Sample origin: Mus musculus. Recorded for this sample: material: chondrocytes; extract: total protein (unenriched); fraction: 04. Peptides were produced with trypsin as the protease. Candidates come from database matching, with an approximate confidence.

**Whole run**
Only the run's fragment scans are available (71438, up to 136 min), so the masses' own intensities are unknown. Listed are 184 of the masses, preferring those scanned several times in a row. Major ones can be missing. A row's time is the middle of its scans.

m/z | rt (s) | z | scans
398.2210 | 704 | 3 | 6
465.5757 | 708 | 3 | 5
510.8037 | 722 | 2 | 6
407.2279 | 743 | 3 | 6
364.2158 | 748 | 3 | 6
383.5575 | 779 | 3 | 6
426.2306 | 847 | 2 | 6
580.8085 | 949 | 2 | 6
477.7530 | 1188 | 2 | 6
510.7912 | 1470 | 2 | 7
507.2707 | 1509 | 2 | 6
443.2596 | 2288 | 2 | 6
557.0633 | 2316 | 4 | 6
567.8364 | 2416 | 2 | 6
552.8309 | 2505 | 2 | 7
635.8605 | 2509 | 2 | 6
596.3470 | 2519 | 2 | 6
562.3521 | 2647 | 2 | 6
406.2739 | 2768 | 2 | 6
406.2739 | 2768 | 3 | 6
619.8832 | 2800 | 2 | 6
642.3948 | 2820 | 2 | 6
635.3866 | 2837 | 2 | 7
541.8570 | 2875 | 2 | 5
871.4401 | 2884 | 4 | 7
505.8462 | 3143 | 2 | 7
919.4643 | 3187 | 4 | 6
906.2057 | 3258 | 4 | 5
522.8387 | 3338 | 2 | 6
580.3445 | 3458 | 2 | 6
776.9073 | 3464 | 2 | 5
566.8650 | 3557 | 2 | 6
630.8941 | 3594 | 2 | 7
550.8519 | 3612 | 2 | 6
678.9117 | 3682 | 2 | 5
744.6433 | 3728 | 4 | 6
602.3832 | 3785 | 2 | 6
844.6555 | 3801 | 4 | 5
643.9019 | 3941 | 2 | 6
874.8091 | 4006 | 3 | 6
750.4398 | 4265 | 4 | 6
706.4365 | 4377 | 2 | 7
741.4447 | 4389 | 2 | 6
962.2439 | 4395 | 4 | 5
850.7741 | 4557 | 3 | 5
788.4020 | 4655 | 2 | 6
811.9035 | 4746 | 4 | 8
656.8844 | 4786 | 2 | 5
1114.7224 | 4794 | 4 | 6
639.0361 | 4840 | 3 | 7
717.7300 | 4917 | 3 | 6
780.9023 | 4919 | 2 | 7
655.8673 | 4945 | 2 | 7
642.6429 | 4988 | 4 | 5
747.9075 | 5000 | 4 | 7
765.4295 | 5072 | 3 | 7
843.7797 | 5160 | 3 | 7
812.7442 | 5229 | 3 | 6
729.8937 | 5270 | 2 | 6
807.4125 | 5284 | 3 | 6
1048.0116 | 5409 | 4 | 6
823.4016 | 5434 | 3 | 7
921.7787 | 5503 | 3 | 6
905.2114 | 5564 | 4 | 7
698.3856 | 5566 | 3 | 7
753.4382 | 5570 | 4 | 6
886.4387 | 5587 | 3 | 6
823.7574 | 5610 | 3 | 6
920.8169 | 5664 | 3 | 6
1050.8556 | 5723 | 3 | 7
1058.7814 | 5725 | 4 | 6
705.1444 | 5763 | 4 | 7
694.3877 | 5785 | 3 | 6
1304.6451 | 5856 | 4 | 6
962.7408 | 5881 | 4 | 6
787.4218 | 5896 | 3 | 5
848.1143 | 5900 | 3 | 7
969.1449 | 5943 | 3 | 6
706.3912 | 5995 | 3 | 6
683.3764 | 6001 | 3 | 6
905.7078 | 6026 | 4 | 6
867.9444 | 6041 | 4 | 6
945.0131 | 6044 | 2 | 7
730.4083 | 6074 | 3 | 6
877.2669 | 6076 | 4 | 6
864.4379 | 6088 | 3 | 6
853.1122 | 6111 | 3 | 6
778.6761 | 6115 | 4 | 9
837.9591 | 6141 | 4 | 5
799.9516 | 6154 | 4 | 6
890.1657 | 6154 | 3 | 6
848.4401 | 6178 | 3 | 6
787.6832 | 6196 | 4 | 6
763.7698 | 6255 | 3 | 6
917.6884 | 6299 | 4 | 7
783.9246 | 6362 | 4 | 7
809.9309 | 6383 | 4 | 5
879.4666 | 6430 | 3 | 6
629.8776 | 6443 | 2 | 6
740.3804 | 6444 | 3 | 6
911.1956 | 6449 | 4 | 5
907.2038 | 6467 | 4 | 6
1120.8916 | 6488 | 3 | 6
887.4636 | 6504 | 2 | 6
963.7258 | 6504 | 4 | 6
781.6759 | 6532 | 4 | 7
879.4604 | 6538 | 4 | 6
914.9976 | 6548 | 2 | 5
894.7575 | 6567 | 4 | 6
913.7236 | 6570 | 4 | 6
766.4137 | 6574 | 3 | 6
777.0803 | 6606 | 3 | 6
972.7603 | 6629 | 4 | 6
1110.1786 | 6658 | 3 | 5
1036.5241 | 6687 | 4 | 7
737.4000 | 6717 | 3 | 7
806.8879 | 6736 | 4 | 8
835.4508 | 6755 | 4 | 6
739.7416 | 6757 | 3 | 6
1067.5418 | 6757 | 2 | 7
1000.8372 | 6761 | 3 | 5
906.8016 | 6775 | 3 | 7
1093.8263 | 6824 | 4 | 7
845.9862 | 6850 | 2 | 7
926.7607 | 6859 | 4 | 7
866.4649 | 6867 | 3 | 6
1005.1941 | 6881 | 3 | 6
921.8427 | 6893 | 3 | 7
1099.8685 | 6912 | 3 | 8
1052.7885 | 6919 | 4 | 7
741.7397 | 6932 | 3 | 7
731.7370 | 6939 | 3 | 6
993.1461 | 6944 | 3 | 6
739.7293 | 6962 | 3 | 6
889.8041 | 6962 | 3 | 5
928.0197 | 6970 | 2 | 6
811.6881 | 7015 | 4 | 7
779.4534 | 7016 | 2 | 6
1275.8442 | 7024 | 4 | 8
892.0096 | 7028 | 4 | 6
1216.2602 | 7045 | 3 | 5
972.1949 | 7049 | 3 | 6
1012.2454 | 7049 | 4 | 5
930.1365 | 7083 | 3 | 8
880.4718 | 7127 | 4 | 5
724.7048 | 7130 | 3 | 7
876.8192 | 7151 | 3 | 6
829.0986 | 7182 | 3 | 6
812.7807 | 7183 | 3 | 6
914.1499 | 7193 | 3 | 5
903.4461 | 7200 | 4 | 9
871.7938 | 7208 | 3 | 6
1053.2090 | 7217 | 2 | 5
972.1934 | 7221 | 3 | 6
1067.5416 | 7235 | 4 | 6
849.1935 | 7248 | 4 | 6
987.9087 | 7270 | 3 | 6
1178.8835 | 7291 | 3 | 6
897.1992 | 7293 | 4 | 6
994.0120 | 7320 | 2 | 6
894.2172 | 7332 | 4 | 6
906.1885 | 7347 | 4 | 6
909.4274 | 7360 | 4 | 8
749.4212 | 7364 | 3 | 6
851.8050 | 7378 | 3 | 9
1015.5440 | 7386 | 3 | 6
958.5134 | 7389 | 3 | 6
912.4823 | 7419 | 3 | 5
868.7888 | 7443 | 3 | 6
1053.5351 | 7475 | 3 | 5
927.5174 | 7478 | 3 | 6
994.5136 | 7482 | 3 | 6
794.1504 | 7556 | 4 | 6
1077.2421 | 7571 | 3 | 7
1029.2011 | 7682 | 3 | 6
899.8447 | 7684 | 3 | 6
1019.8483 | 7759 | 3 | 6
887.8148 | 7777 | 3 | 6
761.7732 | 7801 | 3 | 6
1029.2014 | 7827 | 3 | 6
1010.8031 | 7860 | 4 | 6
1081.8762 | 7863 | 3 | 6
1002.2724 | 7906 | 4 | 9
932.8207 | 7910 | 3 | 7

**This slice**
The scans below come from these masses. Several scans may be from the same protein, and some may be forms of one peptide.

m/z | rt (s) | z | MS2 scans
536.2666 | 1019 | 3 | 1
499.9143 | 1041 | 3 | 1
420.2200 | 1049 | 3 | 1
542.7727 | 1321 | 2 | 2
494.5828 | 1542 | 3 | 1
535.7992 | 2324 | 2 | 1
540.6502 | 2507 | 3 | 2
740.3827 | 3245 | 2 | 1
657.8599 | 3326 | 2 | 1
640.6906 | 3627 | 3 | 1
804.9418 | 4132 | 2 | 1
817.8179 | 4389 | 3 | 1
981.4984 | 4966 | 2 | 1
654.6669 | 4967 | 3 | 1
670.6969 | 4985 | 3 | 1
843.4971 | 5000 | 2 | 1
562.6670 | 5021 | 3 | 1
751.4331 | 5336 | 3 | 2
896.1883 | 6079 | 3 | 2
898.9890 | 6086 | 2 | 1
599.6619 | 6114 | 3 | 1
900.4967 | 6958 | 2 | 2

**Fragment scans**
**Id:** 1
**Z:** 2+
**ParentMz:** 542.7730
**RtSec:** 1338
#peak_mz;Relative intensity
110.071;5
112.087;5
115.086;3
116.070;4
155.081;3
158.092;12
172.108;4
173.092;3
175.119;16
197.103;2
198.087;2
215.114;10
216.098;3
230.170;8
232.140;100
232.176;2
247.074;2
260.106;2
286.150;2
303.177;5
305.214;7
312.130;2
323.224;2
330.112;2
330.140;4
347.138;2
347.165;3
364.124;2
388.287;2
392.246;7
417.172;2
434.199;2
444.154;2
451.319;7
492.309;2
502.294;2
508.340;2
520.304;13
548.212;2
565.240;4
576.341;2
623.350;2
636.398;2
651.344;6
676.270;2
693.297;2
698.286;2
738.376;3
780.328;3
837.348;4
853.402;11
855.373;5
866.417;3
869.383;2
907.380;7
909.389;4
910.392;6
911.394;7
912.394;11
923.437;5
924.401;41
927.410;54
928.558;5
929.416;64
Proposed peptides: {"(+304.21)-SQMSDGR": "99%"}
Protein: Disintegrin and metalloproteinase domain-containing protein 9 (Adam9, Q61072)
Ions assigned: 175.119 -> y(1) +R, 232.140 -> y(2) +G, 347.165 -> y(3) +D, 434.199 -> y(4) +S, 565.240 -> y(5) +M, 693.297 -> y(6) +Q, 392.246 -> b(1) +(+304.21)-S, 520.304 -> b(2) +Q, 651.344 -> b(3) +M, 738.376 -> b(4) +S, 853.402 -> b(5) +D, 158.092 -> y(1)-NH3, 215.114 -> y(2)-NH3, 330.140 -> y(3)-NH3, 417.172 -> y(4)-NH3, 548.212 -> y(5)-NH3, 676.270 -> y(6)-NH3, 502.294 -> b(2)-H2O, 492.309 -> a(2), 623.350 -> a(3), 347.138 -> internal-QMS, 112.087 -> R-NH3 immonium, 305.214 -> cleaved tag

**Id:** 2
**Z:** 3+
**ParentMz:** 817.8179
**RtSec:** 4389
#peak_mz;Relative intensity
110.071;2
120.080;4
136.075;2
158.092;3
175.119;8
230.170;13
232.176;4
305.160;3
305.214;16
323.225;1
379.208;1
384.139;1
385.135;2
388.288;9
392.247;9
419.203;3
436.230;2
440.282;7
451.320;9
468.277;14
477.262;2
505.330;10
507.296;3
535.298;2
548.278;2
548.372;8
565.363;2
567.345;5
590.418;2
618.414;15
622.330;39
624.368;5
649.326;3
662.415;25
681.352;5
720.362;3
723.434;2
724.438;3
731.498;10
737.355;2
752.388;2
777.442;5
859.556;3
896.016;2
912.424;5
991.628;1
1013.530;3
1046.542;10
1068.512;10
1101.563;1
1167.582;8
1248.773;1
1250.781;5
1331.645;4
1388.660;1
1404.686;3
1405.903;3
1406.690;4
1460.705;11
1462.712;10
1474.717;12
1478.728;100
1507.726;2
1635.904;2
Proposed peptides: {"(+304.21)-SLLIQNK(+304.21)PGDDPNK(+304.21)": "99%"}
Protein: Nuclear pore complex protein Nup214 (Nup214, Q80U93)
Ions assigned: 451.320 -> y(1) +K(+304.21), 565.363 -> y(2) +N, 662.415 -> y(3) +P, 777.442 -> y(4) +D, 1046.542 -> y(7) +PGD, 392.247 -> b(1) +(+304.21)-S, 505.330 -> b(2) +L, 618.414 -> b(3) +L, 731.498 -> b(4) +I, 859.556 -> b(5) +Q, 1405.903 -> b(7) +NK(+304.21), 590.418 -> a(3), 385.135 -> internal-PGDD, 305.214 -> cleaved tag
Apparently also in the isolation window: (+304.21)-YVGVSSDSVGGFR (2+, m/z 817.43): 175.119 -> y(1), 379.208 -> y(3), 436.230 -> y(4), 535.298 -> y(5), 567.345 -> b(2), 622.330 -> y(6), 624.368 -> b(3), 723.434 -> b(4), 737.355 -> y(7)

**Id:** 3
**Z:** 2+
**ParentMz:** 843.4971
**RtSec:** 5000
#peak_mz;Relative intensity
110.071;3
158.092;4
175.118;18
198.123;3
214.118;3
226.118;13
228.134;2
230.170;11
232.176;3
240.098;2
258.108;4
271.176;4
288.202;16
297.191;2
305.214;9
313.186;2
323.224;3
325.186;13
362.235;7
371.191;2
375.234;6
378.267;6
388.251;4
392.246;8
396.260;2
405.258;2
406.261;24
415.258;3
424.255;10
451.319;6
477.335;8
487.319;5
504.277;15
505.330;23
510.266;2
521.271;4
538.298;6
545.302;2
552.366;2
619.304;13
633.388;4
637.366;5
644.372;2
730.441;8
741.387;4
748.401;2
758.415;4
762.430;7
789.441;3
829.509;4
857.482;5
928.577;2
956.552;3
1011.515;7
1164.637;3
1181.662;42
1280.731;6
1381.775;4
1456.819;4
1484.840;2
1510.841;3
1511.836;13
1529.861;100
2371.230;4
Proposed peptides: {"(+304.21)-TVPQVVNVQELR": "99%"}
Protein: Nuclear pore complex protein Nup214 (Nup214, Q80U93)
Ions assigned: 175.118 -> y(1) +R, 288.202 -> y(2) +L, 545.302 -> y(4) +QE, 644.372 -> y(5) +V, 758.415 -> y(6) +N, 857.482 -> y(7) +V, 956.552 -> y(8) +V, 1181.662 -> y(10) +PQ, 1280.731 -> y(11) +V, 406.261 -> b(1) +(+304.21)-T, 505.330 -> b(2) +V, 730.441 -> b(4) +PQ, 829.509 -> b(5) +V, 928.577 -> b(6) +V, 158.092 -> y(1)-NH3, 271.176 -> y(2)-NH3, 741.387 -> y(6)-NH3, 1164.637 -> y(10)-NH3, 487.319 -> b(2)-H2O, 1381.775 -> b(10)-NH3, 378.267 -> a(1), 477.335 -> a(2), 313.186 -> internal-VVN, 325.186 -> internal-VPQ, 371.191 -> internal-QEL, 424.255 -> internal-VPQV, 538.298 -> internal-PQVVN, 637.366 -> internal-PQVVNV, 305.214 -> cleaved tag
Apparently also in the isolation window: (+304.21)-SIQEIQELDK(+304.21)DDESLR (3+, m/z 842.79): 375.234 -> y(3), 504.277 -> y(4), 619.304 -> y(5), 633.388 -> b(3), 762.430 -> b(4)

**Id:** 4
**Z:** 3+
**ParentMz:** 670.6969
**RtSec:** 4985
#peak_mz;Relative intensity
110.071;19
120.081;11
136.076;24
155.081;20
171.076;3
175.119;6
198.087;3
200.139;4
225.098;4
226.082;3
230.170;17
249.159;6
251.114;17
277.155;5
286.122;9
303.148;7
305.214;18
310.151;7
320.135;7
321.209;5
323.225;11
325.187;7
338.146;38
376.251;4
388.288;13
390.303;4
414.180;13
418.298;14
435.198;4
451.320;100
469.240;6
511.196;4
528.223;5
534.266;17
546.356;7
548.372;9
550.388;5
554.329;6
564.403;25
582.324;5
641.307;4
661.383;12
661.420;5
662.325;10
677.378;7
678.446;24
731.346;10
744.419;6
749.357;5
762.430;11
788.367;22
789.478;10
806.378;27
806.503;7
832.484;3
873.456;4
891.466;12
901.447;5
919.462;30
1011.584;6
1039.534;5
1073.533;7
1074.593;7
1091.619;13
Proposed peptides: {"(+42.01)-AHSPVQSGLPGMQNLK(+304.21)": "99%"}
Protein: Serine/threonine-protein kinase 24 (Stk24, Q99KH8)
Ions assigned: 451.320 -> y(1) +K(+304.21), 564.403 -> y(2) +L, 678.446 -> y(3) +N, 806.503 -> y(4) +Q, 1091.619 -> y(7) +PGM, 251.114 -> b(2) +(+42.01)-AH, 338.146 -> b(3) +S, 435.198 -> b(4) +P, 534.266 -> b(5) +V, 662.325 -> b(6) +Q, 749.357 -> b(7) +S, 806.378 -> b(8) +G, 919.462 -> b(9) +L, 1073.533 -> b(11) +PG, 661.420 -> y(3)-NH3, 789.478 -> y(4)-NH3, 1074.593 -> y(7)-NH3, 320.135 -> b(3)-H2O, 731.346 -> b(7)-H2O, 788.367 -> b(8)-H2O, 901.447 -> b(9)-H2O, 310.151 -> a(3), 891.466 -> a(9), 155.081 -> internal-PG, 225.098 -> internal-HS, 286.122 -> internal-PGM, 325.187 -> internal-PVQ, 414.180 -> internal-PGMQ, 469.240 -> internal-PVQSG, 528.223 -> internal-PGMQN, 582.324 -> internal-PVQSGL, 641.307 -> internal-PGMQNL, 110.071 -> H immonium, 305.214 -> cleaved tag

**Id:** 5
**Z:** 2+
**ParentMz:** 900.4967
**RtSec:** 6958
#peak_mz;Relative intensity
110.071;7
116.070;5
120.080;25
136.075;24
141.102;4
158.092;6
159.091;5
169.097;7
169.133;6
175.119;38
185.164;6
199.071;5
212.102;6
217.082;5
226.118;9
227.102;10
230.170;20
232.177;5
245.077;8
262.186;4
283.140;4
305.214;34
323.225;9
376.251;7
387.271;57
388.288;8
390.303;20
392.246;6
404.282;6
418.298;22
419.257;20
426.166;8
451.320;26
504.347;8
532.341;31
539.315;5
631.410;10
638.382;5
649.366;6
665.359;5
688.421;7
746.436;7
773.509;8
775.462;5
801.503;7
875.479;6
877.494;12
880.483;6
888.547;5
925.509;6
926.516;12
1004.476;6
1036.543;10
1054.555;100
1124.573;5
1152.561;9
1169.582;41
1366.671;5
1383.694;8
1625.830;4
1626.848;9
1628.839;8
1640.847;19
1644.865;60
Proposed peptides: {"(+304.21)-INVN(+0.98)EIFYDLVR": "99%"}
Protein: Ras-related protein Rap-1b (Rap1b, Q99JI6) (or a close relative)
Ions assigned: 175.119 -> y(1) +R, 387.271 -> y(3) +LV, 665.359 -> y(5) +YD, 925.509 -> y(7) +IF, 1054.555 -> y(8) +E, 1169.582 -> y(9) +N(+0.98), 418.298 -> b(1) +(+304.21)-I, 532.341 -> b(2) +N, 631.410 -> b(3) +V, 746.436 -> b(4) +N(+0.98), 875.479 -> b(5) +E, 158.092 -> y(1)-NH3, 1036.543 -> y(8)-H2O, 1152.561 -> y(9)-NH3, 390.303 -> a(1), 504.347 -> a(2), 217.082 -> internal-N(+0.98)E-CO, 245.077 -> internal-N(+0.98)E, 426.166 -> internal-FYD, 120.080 -> F immonium, 136.075 -> Y immonium, 305.214 -> cleaved tag

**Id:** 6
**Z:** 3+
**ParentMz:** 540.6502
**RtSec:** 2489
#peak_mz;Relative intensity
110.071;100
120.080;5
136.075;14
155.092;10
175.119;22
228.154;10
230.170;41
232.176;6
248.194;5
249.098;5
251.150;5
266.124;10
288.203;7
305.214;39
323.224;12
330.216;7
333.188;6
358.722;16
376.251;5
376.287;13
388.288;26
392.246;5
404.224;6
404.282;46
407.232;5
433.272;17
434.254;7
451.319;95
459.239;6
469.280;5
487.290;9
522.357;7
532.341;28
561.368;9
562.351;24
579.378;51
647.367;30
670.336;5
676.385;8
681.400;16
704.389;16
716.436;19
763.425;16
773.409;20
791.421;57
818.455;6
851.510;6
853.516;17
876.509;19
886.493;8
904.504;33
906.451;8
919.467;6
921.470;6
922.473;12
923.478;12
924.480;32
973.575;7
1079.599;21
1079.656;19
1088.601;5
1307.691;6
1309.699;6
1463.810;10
Proposed peptides: {"(+304.21)-VQN(+0.98)GSLHQK(+304.21)": "50%", "(+304.21)-VQN(+0.98)GSIHQK(+304.21)": "50%"}
The I/L forms fit the peaks equally well.
Protein: YTH domain-containing family protein 3 (Ythdf3, Q8BYK6) (or a close relative)
Ions assigned for the leading candidate: 451.319 -> y(1) +K(+304.21), 579.378 -> y(2) +Q, 716.436 -> y(3) +H, 358.722 -> y(3) 2+, 973.575 -> y(6) +GSL, 487.290 -> y(6) 2+, 1088.601 -> y(7) +N(+0.98), 404.282 -> b(1) +(+304.21)-V, 532.341 -> b(2) +Q, 647.367 -> b(3) +N(+0.98), 704.389 -> b(4) +G, 791.421 -> b(5) +S, 904.504 -> b(6) +L, 561.368 -> y(2)-H2O, 562.351 -> y(2)-NH3, 773.409 -> b(5)-H2O, 886.493 -> b(6)-H2O, 376.287 -> a(1), 763.425 -> a(5), 876.509 -> a(6), 251.150 -> internal-LH, 266.124 -> internal-HQ, 110.071 -> H immonium, 305.214 -> cleaved tag

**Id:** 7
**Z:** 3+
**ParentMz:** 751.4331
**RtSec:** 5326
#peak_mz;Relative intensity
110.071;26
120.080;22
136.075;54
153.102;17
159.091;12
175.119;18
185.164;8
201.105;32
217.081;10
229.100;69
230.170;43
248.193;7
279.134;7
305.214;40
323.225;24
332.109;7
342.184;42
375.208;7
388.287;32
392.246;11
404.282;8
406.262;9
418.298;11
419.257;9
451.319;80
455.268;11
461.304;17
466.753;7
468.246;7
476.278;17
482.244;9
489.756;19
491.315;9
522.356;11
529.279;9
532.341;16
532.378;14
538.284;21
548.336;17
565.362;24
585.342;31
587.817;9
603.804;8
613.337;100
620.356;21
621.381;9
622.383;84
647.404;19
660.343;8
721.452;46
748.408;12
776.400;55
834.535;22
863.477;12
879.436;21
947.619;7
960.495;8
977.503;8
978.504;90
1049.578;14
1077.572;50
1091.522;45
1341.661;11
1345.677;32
Proposed peptides: {"VK(+304.21)DTDDVPMILVGNK(+304.21)": "99%"}
Protein: Ras-related protein Rap-1b (Rap1b, Q99JI6)
Ions assigned: 451.319 -> y(1) +K(+304.21), 565.362 -> y(2) +N, 622.383 -> y(3) +G, 721.452 -> y(4) +V, 834.535 -> y(5) +L, 947.619 -> y(6) +I, 532.378 -> b(2) +VK(+304.21), 647.404 -> b(3) +D, 863.477 -> b(5) +TD, 978.504 -> b(6) +D, 489.756 -> b(6) 2+, 1077.572 -> b(7) +V, 587.817 -> b(8) 2+ +P, 548.336 -> y(2)-NH3, 960.495 -> b(6)-H2O, 1049.578 -> a(7), 332.109 -> internal-DTD, 342.184 -> internal-PMI, 455.268 -> internal-PMIL, 305.214 -> cleaved tag

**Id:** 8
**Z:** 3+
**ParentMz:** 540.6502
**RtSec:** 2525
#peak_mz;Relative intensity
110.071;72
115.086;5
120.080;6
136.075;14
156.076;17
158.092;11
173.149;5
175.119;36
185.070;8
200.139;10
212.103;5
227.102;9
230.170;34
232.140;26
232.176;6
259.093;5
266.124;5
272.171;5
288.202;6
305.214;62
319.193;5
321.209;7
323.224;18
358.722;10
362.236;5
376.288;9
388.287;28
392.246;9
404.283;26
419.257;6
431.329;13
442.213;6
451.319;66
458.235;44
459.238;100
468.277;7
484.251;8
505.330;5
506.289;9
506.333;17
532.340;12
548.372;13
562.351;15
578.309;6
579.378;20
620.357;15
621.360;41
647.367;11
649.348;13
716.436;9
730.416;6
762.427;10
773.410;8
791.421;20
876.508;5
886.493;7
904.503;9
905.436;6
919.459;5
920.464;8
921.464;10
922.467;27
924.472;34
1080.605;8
Proposed peptides: {"(+304.21)-VQN(+0.98)GSLHQK(+304.21)": "50%", "(+304.21)-VQN(+0.98)GSIHQK(+304.21)": "50%"}
The I/L forms fit the peaks equally well.
Protein: YTH domain-containing family protein 3 (Ythdf3, Q8BYK6) (or a close relative)
Ions assigned for the leading candidate: 451.319 -> y(1) +K(+304.21), 579.378 -> y(2) +Q, 716.436 -> y(3) +H, 358.722 -> y(3) 2+, 404.283 -> b(1) +(+304.21)-V, 532.340 -> b(2) +Q, 647.367 -> b(3) +N(+0.98), 791.421 -> b(5) +GS, 904.503 -> b(6) +L, 562.351 -> y(2)-NH3, 773.410 -> b(5)-H2O, 886.493 -> b(6)-H2O, 376.288 -> a(1), 876.508 -> a(6), 110.071 -> H immonium, 305.214 -> cleaved tag

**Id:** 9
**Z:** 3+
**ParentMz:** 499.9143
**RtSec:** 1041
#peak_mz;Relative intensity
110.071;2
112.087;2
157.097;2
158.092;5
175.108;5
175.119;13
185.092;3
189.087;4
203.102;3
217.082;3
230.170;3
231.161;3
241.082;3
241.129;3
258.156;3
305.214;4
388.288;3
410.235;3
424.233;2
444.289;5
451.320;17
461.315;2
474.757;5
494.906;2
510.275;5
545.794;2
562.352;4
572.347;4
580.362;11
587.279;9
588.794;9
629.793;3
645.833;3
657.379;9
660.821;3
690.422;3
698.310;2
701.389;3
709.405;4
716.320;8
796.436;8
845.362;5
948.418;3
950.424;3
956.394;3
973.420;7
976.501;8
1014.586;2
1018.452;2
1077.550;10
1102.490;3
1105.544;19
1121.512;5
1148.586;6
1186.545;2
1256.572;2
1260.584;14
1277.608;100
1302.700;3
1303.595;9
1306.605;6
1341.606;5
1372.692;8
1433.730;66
Proposed peptides: {"(+304.21)-RQEEEEAM(+15.99)R": "99%"}
Protein: YTH domain-containing family protein 3 (Ythdf3, Q8BYK6)
Ions assigned: 175.119 -> y(1) +R, 461.315 -> b(1) +(+304.21)-R, 231.161 -> b(1) 2+, 424.233 -> b(4) 2+ +QEE, 976.501 -> b(5) +E, 1105.544 -> b(6) +E, 588.794 -> b(7) 2+ +A, 158.092 -> y(1)-NH3, 258.156 -> y(2)-CH4SO, 587.279 -> y(5)-CH4SO, 716.320 -> y(6)-CH4SO, 845.362 -> y(7)-CH4SO, 973.420 -> y(8)-CH4SO, 572.347 -> b(2)-NH3, 701.389 -> b(3)-NH3, 690.422 -> a(3), 1077.550 -> a(6), 112.087 -> R-NH3 immonium, 305.214 -> cleaved tag

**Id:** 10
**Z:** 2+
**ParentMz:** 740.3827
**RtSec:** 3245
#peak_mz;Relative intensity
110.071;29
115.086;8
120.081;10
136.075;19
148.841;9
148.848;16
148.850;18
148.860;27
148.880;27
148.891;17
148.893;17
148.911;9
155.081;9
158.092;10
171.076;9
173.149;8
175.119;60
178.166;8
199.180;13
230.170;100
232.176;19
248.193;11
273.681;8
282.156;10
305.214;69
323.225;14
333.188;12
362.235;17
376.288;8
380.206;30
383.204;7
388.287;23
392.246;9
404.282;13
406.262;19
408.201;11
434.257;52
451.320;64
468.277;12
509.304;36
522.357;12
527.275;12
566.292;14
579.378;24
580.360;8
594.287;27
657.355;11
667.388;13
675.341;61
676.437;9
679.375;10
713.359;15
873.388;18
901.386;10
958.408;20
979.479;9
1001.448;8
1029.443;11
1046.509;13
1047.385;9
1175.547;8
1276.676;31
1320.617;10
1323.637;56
Proposed peptides: {"(+304.21)-EC(+57.02)FC(+57.02)GAK(+304.21)": "98%"}
Protein: Disintegrin and metalloproteinase domain-containing protein 9 (Adam9, Q61072)
Ions assigned: 451.320 -> y(1) +K(+304.21), 522.357 -> y(2) +A, 579.378 -> y(3) +G, 1046.509 -> y(6) +C(+57.02)FC(+57.02), 434.257 -> b(1) +(+304.21)-E, 594.287 -> b(2) +C(+57.02), 901.386 -> b(4) +FC(+57.02), 958.408 -> b(5) +G, 1029.443 -> b(6) +A, 406.262 -> a(1), 566.292 -> a(2), 713.359 -> a(3), 873.388 -> a(4), 1001.448 -> a(6), 120.081 -> F immonium, 305.214 -> cleaved tag

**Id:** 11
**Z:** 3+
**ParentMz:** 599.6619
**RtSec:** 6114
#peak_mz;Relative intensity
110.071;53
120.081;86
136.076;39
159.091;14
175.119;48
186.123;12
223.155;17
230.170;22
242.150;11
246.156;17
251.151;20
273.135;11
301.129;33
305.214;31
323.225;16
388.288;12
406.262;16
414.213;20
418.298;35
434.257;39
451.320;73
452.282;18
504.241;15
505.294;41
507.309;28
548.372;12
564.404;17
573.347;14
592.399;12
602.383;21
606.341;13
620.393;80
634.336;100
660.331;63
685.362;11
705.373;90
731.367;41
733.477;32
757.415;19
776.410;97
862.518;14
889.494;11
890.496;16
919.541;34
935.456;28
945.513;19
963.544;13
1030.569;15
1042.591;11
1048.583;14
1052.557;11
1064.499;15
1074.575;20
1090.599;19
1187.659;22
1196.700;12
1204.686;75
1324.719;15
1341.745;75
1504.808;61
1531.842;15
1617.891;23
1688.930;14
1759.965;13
Proposed peptides: {"(+304.21)-TTLLEGFAGVEEAR": "99%"}
Protein: Nuclear pore complex protein Nup214 (Nup214, Q80U93)
Ions assigned: 175.119 -> y(1) +R, 246.156 -> y(2) +A, 504.241 -> y(4) +EE, 660.331 -> y(6) +GV, 731.367 -> y(7) +A, 935.456 -> y(9) +GF, 1064.499 -> y(10) +E, 406.262 -> b(1) +(+304.21)-T, 507.309 -> b(2) +T, 620.393 -> b(3) +L, 733.477 -> b(4) +L, 862.518 -> b(5) +E, 919.541 -> b(6) +G, 602.383 -> b(3)-H2O, 592.399 -> a(3), 120.081 -> F immonium, 305.214 -> cleaved tag

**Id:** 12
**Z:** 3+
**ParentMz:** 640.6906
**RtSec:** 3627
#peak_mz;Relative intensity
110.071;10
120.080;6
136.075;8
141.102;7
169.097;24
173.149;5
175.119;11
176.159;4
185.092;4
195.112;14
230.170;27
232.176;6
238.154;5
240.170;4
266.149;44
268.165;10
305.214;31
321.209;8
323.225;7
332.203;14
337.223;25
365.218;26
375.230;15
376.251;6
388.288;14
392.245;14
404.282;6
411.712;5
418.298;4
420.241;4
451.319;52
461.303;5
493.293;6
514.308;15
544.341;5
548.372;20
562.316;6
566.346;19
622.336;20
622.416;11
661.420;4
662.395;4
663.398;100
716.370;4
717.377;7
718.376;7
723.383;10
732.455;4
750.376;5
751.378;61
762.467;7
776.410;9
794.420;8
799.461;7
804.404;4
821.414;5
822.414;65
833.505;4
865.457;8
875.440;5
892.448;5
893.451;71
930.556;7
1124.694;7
Proposed peptides: {"(+304.21)-STEEAAPPAVPDK(+304.21)": "99%"}
Protein: Nuclear pore complex protein Nup214 (Nup214, Q80U93)
Ions assigned: 451.319 -> y(1) +K(+304.21), 566.346 -> y(2) +D, 663.398 -> y(3) +P, 332.203 -> y(3) 2+, 762.467 -> y(4) +V, 833.505 -> y(5) +A, 930.556 -> y(6) +P, 514.308 -> y(7) 2+ +P, 392.245 -> b(1) +(+304.21)-S, 493.293 -> b(2) +T, 622.336 -> b(3) +E, 751.378 -> b(4) +E, 822.414 -> b(5) +A, 893.451 -> b(6) +A, 804.404 -> b(5)-H2O, 875.440 -> b(6)-H2O, 723.383 -> a(4), 794.420 -> a(5), 865.457 -> a(6), 141.102 -> internal-AP-CO, 169.097 -> internal-AP, 195.112 -> internal-PP, 266.149 -> internal-APP, 268.165 -> internal-PAV, 365.218 -> internal-PPAV, 305.214 -> cleaved tag

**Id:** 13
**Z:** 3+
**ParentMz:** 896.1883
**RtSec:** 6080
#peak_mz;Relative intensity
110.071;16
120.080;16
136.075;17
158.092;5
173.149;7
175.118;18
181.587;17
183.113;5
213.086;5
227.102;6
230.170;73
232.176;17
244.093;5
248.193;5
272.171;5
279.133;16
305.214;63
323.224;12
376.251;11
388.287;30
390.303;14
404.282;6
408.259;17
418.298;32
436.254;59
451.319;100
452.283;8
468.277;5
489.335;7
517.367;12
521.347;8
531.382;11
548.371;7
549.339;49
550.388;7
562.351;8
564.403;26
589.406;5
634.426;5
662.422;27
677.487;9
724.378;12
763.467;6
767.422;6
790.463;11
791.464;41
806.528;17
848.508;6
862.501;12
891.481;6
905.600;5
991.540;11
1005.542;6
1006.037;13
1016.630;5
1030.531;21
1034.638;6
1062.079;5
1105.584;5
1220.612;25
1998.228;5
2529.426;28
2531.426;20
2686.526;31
Proposed peptides: {"(+304.21)-MLLEAENDK(+304.21)EVEILK(+304.21)": "99%"}
Protein: Protein furry homolog (Fry, E9Q8I9)
Ions assigned: 451.319 -> y(1) +K(+304.21), 564.403 -> y(2) +L, 677.487 -> y(3) +I, 806.528 -> y(4) +E, 905.600 -> y(5) +V, 1034.638 -> y(6) +E, 848.508 -> y(9) 2+ +NDK(+304.21), 436.254 -> b(1) +(+304.21)-M, 549.339 -> b(2) +L, 662.422 -> b(3) +L, 791.464 -> b(4) +E, 862.501 -> b(5) +A, 991.540 -> b(6) +E, 1105.584 -> b(7) +N, 1220.612 -> b(8) +D, 891.481 -> b(10) 2+ +K(+304.21)E, 1005.542 -> b(12) 2+ +VE, 1062.079 -> b(13) 2+ +I, 1016.630 -> y(6)-H2O, 408.259 -> a(1), 521.347 -> a(2), 634.426 -> a(3), 763.467 -> a(4), 244.093 -> internal-EN, 562.351 -> internal-K(+304.21)E, 790.463 -> internal-K(+304.21)EVE, 305.214 -> cleaved tag, 1006.037 -> b(12) 2+ isotope

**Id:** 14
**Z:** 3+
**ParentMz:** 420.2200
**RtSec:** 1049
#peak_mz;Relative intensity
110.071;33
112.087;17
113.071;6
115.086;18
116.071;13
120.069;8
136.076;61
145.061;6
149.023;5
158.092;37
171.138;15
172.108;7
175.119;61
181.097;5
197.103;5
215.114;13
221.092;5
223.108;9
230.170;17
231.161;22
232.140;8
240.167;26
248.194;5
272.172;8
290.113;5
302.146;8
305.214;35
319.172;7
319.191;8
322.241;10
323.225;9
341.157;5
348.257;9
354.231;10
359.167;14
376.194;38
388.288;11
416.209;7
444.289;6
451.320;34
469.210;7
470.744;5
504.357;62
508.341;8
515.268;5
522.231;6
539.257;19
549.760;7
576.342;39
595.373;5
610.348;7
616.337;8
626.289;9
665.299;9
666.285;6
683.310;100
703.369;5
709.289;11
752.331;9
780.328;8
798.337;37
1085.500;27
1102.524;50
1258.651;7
Proposed peptides: {"(+304.21)-RDGSYGSGR": "99%"}
Protein: Serine/arginine-rich splicing factor 4 (Srsf4, Q8VE97)
Ions assigned: 175.119 -> y(1) +R, 232.140 -> y(2) +G, 319.172 -> y(3) +S, 376.194 -> y(4) +G, 539.257 -> y(5) +Y, 626.289 -> y(6) +S, 683.310 -> y(7) +G, 798.337 -> y(8) +D, 231.161 -> b(1) 2+ +(+304.21)-R, 576.342 -> b(2) +D, 470.744 -> b(6) 2+, 158.092 -> y(1)-NH3, 215.114 -> y(2)-NH3, 302.146 -> y(3)-NH3, 359.167 -> y(4)-NH3, 522.231 -> y(5)-NH3, 665.299 -> y(7)-H2O, 666.285 -> y(7)-NH3, 780.328 -> y(8)-H2O, 616.337 -> b(3)-NH3, 703.369 -> b(4)-NH3, 1258.651 -> precursor, 145.061 -> internal-GS, 221.092 -> internal-YG, 112.087 -> R-NH3 immonium, 136.076 -> Y immonium, 305.214 -> cleaved tag

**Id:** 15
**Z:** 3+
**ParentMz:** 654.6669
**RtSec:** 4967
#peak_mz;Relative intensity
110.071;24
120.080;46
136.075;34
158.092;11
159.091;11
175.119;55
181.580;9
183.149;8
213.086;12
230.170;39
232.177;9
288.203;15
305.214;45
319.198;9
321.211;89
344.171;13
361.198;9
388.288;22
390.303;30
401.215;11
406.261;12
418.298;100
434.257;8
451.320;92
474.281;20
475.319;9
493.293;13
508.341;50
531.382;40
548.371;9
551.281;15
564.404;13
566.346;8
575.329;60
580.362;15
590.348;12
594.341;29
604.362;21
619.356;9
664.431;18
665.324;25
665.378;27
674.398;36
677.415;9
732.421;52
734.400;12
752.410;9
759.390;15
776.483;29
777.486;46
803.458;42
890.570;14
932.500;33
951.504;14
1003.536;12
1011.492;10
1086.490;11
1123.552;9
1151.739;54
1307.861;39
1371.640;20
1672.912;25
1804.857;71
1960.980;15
Proposed peptides: {"(+304.21)-TSTASSGDNYVTLWR": "99%"}
Protein: Protein furry homolog (Fry, E9Q8I9)
Ions assigned: 175.119 -> y(1) +R, 361.198 -> y(2) +W, 474.281 -> y(3) +L, 575.329 -> y(4) +T, 674.398 -> y(5) +V, 951.504 -> y(7) +NY, 1123.552 -> y(9) +GD, 406.261 -> b(1) +(+304.21)-T, 493.293 -> b(2) +S, 594.341 -> b(3) +T, 665.378 -> b(4) +A, 752.410 -> b(5) +S, 1011.492 -> b(8) +SGD, 158.092 -> y(1)-NH3, 344.171 -> y(2)-NH3, 734.400 -> b(5)-H2O, 566.346 -> a(3), 401.215 -> internal-TLW, 136.075 -> Y immonium, 159.091 -> W immonium, 305.214 -> cleaved tag

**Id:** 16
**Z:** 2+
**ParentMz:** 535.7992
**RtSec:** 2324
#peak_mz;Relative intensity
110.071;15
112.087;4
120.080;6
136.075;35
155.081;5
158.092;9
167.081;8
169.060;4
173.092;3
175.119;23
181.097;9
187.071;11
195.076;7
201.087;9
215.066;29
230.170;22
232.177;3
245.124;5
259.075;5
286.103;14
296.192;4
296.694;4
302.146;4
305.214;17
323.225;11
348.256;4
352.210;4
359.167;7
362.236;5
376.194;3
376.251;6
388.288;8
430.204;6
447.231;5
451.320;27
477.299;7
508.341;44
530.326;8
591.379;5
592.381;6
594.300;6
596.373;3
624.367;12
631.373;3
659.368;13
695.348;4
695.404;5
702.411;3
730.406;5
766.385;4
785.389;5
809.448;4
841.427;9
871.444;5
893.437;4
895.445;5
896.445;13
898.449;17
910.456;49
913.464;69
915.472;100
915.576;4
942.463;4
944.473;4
Proposed peptides: {"(+304.21)-ATFAGGSR": "99%"}
Protein: Protein furry homolog (Fry, E9Q8I9)
Ions assigned: 175.119 -> y(1) +R, 376.194 -> y(4) +GGS, 447.231 -> y(5) +A, 594.300 -> y(6) +F, 695.348 -> y(7) +T, 376.251 -> b(1) +(+304.21)-A, 477.299 -> b(2) +T, 624.367 -> b(3) +F, 695.404 -> b(4) +A, 809.448 -> b(6) +GG, 158.092 -> y(1)-NH3, 245.124 -> y(2)-NH3, 302.146 -> y(3)-NH3, 359.167 -> y(4)-NH3, 430.204 -> y(5)-NH3, 348.256 -> a(1), 596.373 -> a(3), 112.087 -> R-NH3 immonium, 120.080 -> F immonium, 305.214 -> cleaved tag

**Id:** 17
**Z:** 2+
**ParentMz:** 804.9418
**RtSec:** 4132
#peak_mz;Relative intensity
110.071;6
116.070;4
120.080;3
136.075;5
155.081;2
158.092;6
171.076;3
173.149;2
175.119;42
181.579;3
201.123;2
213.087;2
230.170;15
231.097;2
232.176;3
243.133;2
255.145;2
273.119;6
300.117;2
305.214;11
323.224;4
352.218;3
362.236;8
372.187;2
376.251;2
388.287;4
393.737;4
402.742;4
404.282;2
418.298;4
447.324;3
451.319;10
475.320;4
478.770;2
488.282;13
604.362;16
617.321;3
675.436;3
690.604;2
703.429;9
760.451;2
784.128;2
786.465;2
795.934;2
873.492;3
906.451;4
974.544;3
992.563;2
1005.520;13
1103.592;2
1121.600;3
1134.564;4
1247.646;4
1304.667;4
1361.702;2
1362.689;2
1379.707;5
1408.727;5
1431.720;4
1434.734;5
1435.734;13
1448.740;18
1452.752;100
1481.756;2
Proposed peptides: {"(+304.21)-GLEVTSTEVVDR": "99%"}
Protein: Rho guanine nucleotide exchange factor 40 (Arhgef40, Q3UPH7)
Ions assigned: 175.119 -> y(1) +R, 488.282 -> y(4) +VVD, 617.321 -> y(5) +E, 906.451 -> y(8) +TST, 1005.520 -> y(9) +V, 1134.564 -> y(10) +E, 1247.646 -> y(11) +L, 362.236 -> b(1) +(+304.21)-G, 475.320 -> b(2) +L, 604.362 -> b(3) +E, 703.429 -> b(4) +V, 992.563 -> b(7) +TST, 1121.600 -> b(8) +E, 158.092 -> y(1)-NH3, 273.119 -> y(2)-NH3, 372.187 -> y(3)-NH3, 786.465 -> b(5)-H2O, 873.492 -> b(6)-H2O, 974.544 -> b(7)-H2O, 1103.592 -> b(8)-H2O, 447.324 -> a(2), 675.436 -> a(4), 795.934 -> precursor-H2O 2+, 305.214 -> cleaved tag

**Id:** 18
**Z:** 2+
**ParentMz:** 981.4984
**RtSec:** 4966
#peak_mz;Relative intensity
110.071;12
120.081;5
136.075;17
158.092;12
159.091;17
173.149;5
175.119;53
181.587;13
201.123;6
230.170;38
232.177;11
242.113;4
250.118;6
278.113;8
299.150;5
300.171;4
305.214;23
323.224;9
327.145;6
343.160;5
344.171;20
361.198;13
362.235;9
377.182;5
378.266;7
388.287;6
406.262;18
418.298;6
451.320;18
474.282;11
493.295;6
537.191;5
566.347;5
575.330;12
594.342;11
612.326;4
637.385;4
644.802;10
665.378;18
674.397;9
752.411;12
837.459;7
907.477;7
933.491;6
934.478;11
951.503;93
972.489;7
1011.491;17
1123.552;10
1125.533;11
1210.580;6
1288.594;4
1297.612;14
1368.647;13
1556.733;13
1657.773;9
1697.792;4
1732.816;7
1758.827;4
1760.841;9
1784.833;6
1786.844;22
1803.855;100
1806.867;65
Same neutral mass as scan 15, in a different charge state and at about the same time. Shared peaks include that scan's b(8), y(1), y(2), y(3), y(4), y(5), y(7) and y(9).
Proposed peptides: {"(+304.21)-TSTASSGDNYVTLWR": "99%"}
Protein: Protein furry homolog (Fry, E9Q8I9)
Ions assigned: 175.119 -> y(1) +R, 361.198 -> y(2) +W, 474.282 -> y(3) +L, 575.330 -> y(4) +T, 674.397 -> y(5) +V, 837.459 -> y(6) +Y, 951.503 -> y(7) +N, 1123.552 -> y(9) +GD, 1210.580 -> y(10) +S, 1297.612 -> y(11) +S, 1368.647 -> y(12) +A, 1556.733 -> y(14) +ST, 406.262 -> b(1) +(+304.21)-T, 493.295 -> b(2) +S, 594.342 -> b(3) +T, 665.378 -> b(4) +A, 752.411 -> b(5) +S, 1011.491 -> b(8) +SGD, 1125.533 -> b(9) +N, 1288.594 -> b(10) +Y, 158.092 -> y(1)-NH3, 344.171 -> y(2)-NH3, 933.491 -> y(7)-H2O, 934.478 -> y(7)-NH3, 378.266 -> a(1), 566.347 -> a(3), 637.385 -> a(4), 972.489 -> precursor-H2O 2+, 201.123 -> internal-VT, 250.118 -> internal-NY-CO, 278.113 -> internal-NY, 300.171 -> internal-LW, 377.182 -> internal-NYV, 136.075 -> Y immonium, 159.091 -> W immonium, 305.214 -> cleaved tag

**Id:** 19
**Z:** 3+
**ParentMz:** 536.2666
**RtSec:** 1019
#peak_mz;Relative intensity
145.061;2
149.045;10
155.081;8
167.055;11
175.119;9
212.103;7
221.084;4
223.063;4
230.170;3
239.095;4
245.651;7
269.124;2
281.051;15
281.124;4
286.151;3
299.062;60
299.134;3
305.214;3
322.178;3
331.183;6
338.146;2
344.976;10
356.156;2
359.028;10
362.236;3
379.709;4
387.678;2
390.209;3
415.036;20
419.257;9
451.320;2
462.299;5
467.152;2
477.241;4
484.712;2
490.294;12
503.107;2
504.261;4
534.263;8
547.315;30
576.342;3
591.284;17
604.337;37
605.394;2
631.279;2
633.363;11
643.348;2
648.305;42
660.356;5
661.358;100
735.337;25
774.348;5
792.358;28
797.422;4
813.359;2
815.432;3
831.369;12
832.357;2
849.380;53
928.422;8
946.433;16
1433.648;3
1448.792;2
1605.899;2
Proposed peptides: {"(+304.21)-GGAGGGPGGSGGGSSQR": "99%"}
Protein: Phosphofurin acidic cluster sorting protein 1 (Pacs1, Q8K212)
Ions assigned: 175.119 -> y(1) +R, 390.209 -> y(3) +SQ, 477.241 -> y(4) +S, 534.263 -> y(5) +G, 591.284 -> y(6) +G, 648.305 -> y(7) +G, 735.337 -> y(8) +S, 792.358 -> y(9) +G, 849.380 -> y(10) +G, 946.433 -> y(11) +P, 362.236 -> b(1) +(+304.21)-G, 419.257 -> b(2) +G, 490.294 -> b(3) +A, 547.315 -> b(4) +G, 604.337 -> b(5) +G, 661.358 -> b(6) +G, 815.432 -> b(8) +PG, 286.151 -> y(2)-NH3, 631.279 -> y(7)-NH3, 774.348 -> y(9)-H2O, 387.678 -> y(9)-H2O 2+, 831.369 -> y(10)-H2O, 832.357 -> y(10)-NH3, 928.422 -> y(11)-H2O, 643.348 -> b(6)-H2O, 797.422 -> b(8)-H2O, 462.299 -> a(3), 576.342 -> a(5), 633.363 -> a(6), 145.061 -> internal-GS, 155.081 -> internal-GP, 212.103 -> internal-GGP, 269.124 -> internal-GGGP, 299.134 -> internal-PGGS, 356.156 -> internal-PGGSG, 305.214 -> cleaved tag

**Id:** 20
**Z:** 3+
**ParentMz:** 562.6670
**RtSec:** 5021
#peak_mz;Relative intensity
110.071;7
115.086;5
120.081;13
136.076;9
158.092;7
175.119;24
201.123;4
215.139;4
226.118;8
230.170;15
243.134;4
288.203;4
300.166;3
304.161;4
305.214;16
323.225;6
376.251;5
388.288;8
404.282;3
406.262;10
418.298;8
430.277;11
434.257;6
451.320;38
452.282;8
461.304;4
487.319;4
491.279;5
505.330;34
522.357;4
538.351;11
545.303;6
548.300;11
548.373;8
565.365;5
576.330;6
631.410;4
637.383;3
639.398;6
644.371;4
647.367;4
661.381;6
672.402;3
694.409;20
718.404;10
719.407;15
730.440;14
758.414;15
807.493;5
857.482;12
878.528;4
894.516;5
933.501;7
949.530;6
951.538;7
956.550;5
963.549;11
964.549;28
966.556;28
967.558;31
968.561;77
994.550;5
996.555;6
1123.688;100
Same neutral mass as scan 3, in a different charge state and at about the same time. Recurring here: that scan's b(4), y(1), y(2), y(4), y(5), y(6), y(7) and y(8).
Proposed peptides: {"(+304.21)-TVPQVVNVQELR": "99%"}
Protein: Nuclear pore complex protein Nup214 (Nup214, Q80U93)
Ions assigned: 175.119 -> y(1) +R, 288.203 -> y(2) +L, 545.303 -> y(4) +QE, 644.371 -> y(5) +V, 758.414 -> y(6) +N, 857.482 -> y(7) +V, 956.550 -> y(8) +V, 406.262 -> b(1) +(+304.21)-T, 505.330 -> b(2) +V, 730.440 -> b(4) +PQ, 158.092 -> y(1)-NH3, 487.319 -> b(2)-H2O, 1123.688 -> b(8)-H2O, 305.214 -> cleaved tag
Apparently also in the isolation window: (+304.21)-AGDLGVDLTSK(+304.21) (3+, m/z 562.00): 451.320 -> y(1), 538.351 -> y(2), 548.300 -> b(3), 639.398 -> y(3), 661.381 -> b(4), 718.404 -> b(5)

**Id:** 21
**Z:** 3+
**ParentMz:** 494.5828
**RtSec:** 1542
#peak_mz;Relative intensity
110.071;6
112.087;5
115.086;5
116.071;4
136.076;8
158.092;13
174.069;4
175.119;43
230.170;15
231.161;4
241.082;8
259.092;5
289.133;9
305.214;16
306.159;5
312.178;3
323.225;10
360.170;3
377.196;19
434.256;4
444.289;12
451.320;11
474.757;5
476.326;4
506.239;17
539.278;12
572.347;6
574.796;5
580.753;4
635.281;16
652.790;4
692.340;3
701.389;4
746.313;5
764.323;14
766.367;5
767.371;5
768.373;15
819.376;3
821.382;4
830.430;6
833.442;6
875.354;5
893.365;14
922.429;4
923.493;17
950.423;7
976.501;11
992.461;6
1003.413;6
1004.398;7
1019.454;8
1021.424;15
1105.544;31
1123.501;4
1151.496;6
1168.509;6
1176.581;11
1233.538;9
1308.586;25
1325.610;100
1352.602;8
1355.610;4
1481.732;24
Relative to scan 9, the neutral mass is about 15.99 Da lighter. The peaks in common include scan 9's b(1) 2+, b(5), b(6) and y(1).
Proposed peptides: {"(+304.21)-RQEEEEAMR": "99%"}
Protein: YTH domain-containing family protein 3 (Ythdf3, Q8BYK6)
Ions assigned: 175.119 -> y(1) +R, 306.159 -> y(2) +M, 377.196 -> y(3) +A, 506.239 -> y(4) +E, 635.281 -> y(5) +E, 764.323 -> y(6) +E, 893.365 -> y(7) +E, 1021.424 -> y(8) +Q, 231.161 -> b(1) 2+ +(+304.21)-R, 976.501 -> b(5), 1105.544 -> b(6) +E, 1176.581 -> b(7) +A, 158.092 -> y(1)-NH3, 289.133 -> y(2)-NH3, 360.170 -> y(3)-NH3, 746.313 -> y(6)-H2O, 875.354 -> y(7)-H2O, 1003.413 -> y(8)-H2O, 1004.398 -> y(8)-NH3, 572.347 -> b(2)-NH3, 701.389 -> b(3)-NH3, 830.430 -> b(4)-NH3, 1481.732 -> precursor, 112.087 -> R-NH3 immonium, 305.214 -> cleaved tag

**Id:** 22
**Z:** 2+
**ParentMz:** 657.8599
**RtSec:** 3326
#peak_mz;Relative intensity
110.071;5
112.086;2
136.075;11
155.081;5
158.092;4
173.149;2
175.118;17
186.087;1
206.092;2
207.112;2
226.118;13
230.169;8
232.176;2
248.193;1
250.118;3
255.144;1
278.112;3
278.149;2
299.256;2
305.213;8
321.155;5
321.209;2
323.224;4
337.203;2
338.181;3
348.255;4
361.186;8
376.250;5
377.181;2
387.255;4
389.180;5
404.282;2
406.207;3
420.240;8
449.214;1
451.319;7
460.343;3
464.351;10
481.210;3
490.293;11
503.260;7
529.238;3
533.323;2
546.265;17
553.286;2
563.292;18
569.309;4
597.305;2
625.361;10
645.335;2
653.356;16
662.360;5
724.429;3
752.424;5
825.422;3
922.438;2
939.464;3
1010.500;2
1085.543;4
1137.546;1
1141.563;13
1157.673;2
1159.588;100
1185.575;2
Proposed peptides: {"(+304.21)-ANYVPGAYR": "99%"}
Protein: PCNA-associated factor (Pclaf, Q9CQX4)
Ions assigned: 175.118 -> y(1) +R, 338.181 -> y(2) +Y, 563.292 -> y(5) +PGA, 662.360 -> y(6) +V, 825.422 -> y(7) +Y, 939.464 -> y(8) +N, 376.250 -> b(1) +(+304.21)-A, 490.293 -> b(2) +N, 653.356 -> b(3) +Y, 752.424 -> b(4) +V, 158.092 -> y(1)-NH3, 321.155 -> y(2)-NH3, 449.214 -> y(4)-NH3, 546.265 -> y(5)-NH3, 645.335 -> y(6)-NH3, 922.438 -> y(8)-NH3, 348.255 -> a(1), 625.361 -> a(3), 724.429 -> a(4), 226.118 -> internal-PGA, 377.181 -> internal-NYV, 389.180 -> internal-PGAY, 112.086 -> R-NH3 immonium, 136.075 -> Y immonium, 305.213 -> cleaved tag

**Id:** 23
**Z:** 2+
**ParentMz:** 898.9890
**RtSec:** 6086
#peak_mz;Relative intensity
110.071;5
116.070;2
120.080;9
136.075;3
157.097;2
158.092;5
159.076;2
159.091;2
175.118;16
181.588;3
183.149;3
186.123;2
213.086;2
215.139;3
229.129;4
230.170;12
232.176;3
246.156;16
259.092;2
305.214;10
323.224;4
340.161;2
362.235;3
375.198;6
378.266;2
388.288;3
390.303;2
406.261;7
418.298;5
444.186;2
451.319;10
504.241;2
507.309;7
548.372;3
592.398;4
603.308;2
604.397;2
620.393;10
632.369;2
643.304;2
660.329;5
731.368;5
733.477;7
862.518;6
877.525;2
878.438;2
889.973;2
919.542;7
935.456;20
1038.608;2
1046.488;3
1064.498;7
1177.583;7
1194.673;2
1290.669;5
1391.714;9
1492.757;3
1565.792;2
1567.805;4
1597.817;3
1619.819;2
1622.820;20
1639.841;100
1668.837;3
Same neutral mass as scan 11, in a different charge state and at about the same time. Recurring here: scan 11's b(6), y(1), y(2), y(4), y(6), y(7), y(9) and y(10).
Proposed peptides: {"(+304.21)-TTLLEGFAGVEEAR": "99%"}
Protein: Nuclear pore complex protein Nup214 (Nup214, Q80U93)
Ions assigned: 175.118 -> y(1) +R, 246.156 -> y(2) +A, 375.198 -> y(3) +E, 504.241 -> y(4) +E, 603.308 -> y(5) +V, 660.329 -> y(6) +G, 731.368 -> y(7) +A, 878.438 -> y(8) +F, 935.456 -> y(9) +G, 1064.498 -> y(10) +E, 1177.583 -> y(11) +L, 1290.669 -> y(12) +L, 1391.714 -> y(13) +T, 406.261 -> b(1) +(+304.21)-T, 507.309 -> b(2) +T, 620.393 -> b(3) +L, 733.477 -> b(4) +L, 862.518 -> b(5) +E, 919.542 -> b(6) +G, 1194.673 -> b(9) +FAG, 158.092 -> y(1)-NH3, 229.129 -> y(2)-NH3, 643.304 -> y(6)-NH3, 1046.488 -> y(10)-H2O, 378.266 -> a(1), 592.398 -> a(3), 157.097 -> internal-GV, 215.139 -> internal-TL, 259.092 -> internal-EE, 120.080 -> F immonium, 305.214 -> cleaved tag

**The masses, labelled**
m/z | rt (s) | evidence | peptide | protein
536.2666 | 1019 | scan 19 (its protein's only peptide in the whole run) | (+304.21)-GGAGGGPGGSGGGSSQR | Pacs1 (rests on one peptide)
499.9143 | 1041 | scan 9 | (+304.21)-RQEEEEAM(+15.99)R | Ythdf3
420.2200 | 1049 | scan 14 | (+304.21)-RDGSYGSGR | Srsf4
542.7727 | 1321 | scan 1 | (+304.21)-SQMSDGR | Adam9
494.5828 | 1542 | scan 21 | (+304.21)-RQEEEEAMR | Ythdf3
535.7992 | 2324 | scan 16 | (+304.21)-ATFAGGSR | Fry
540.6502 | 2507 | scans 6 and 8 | (+304.21)-VQN(+0.98)GSLHQK(+304.21) (I or L uncertain) | Ythdf3 (or a close relative)
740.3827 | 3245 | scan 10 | (+304.21)-EC(+57.02)FC(+57.02)GAK(+304.21) | Adam9
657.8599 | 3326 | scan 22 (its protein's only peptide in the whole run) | (+304.21)-ANYVPGAYR | Pclaf (rests on one peptide)
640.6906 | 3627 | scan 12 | (+304.21)-STEEAAPPAVPDK(+304.21) | Nup214
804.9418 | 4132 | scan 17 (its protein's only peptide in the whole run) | (+304.21)-GLEVTSTEVVDR | Arhgef40 (rests on one peptide)
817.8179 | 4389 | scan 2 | (+304.21)-SLLIQNK(+304.21)PGDDPNK(+304.21) | Nup214
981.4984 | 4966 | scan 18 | (+304.21)-TSTASSGDNYVTLWR | Fry
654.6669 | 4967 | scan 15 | (+304.21)-TSTASSGDNYVTLWR | Fry
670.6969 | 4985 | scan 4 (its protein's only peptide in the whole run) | (+42.01)-AHSPVQSGLPGMQNLK(+304.21) | Stk24 (rests on one peptide)
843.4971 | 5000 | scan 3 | (+304.21)-TVPQVVNVQELR | Nup214
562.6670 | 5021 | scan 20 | (+304.21)-TVPQVVNVQELR | Nup214
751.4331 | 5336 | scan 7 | VK(+304.21)DTDDVPMILVGNK(+304.21) | Rap1b
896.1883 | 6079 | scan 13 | (+304.21)-MLLEAENDK(+304.21)EVEILK(+304.21) | Fry
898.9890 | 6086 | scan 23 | (+304.21)-TTLLEGFAGVEEAR | Nup214
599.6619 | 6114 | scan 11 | (+304.21)-TTLLEGFAGVEEAR | Nup214
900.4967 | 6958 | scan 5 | (+304.21)-INVN(+0.98)EIFYDLVR | Rap1b (or a close relative)

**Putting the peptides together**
- Scans 1 and 10: 2 peptides of Disintegrin and metalloproteinase domain-containing protein 9 (Adam9, Q61072). These scans cover residues 362-368 and 732-738 of its 845 residues.
- Scans 2, 3, 11, 12, 20 and 23: 4 peptides of Nuclear pore complex protein Nup214 (Nup214, Q80U93). These scans cover residues 66-79, 764-777, 1124-1135 and 1505-1517 of its 2085 residues.
- Scans 5 and 7: 2 peptides of Ras-related protein Rap-1b (Rap1b, Q99JI6). These scans cover residues 103-117 and 152-163 of its 184 residues. 1 of the peptides could also come from a close relative.
- Scans 6, 8, 9 and 21: 2 peptides of YTH domain-containing family protein 3 (Ythdf3, Q8BYK6). These scans cover residues 19-27 and 569-577 of its 585 residues. 1 of the peptides could also come from a close relative.
- Scans 13, 15, 16 and 18: 3 peptides of Protein furry homolog (Fry, E9Q8I9). These scans cover residues 902-916, 1074-1088 and 2809-2816 of its 3020 residues.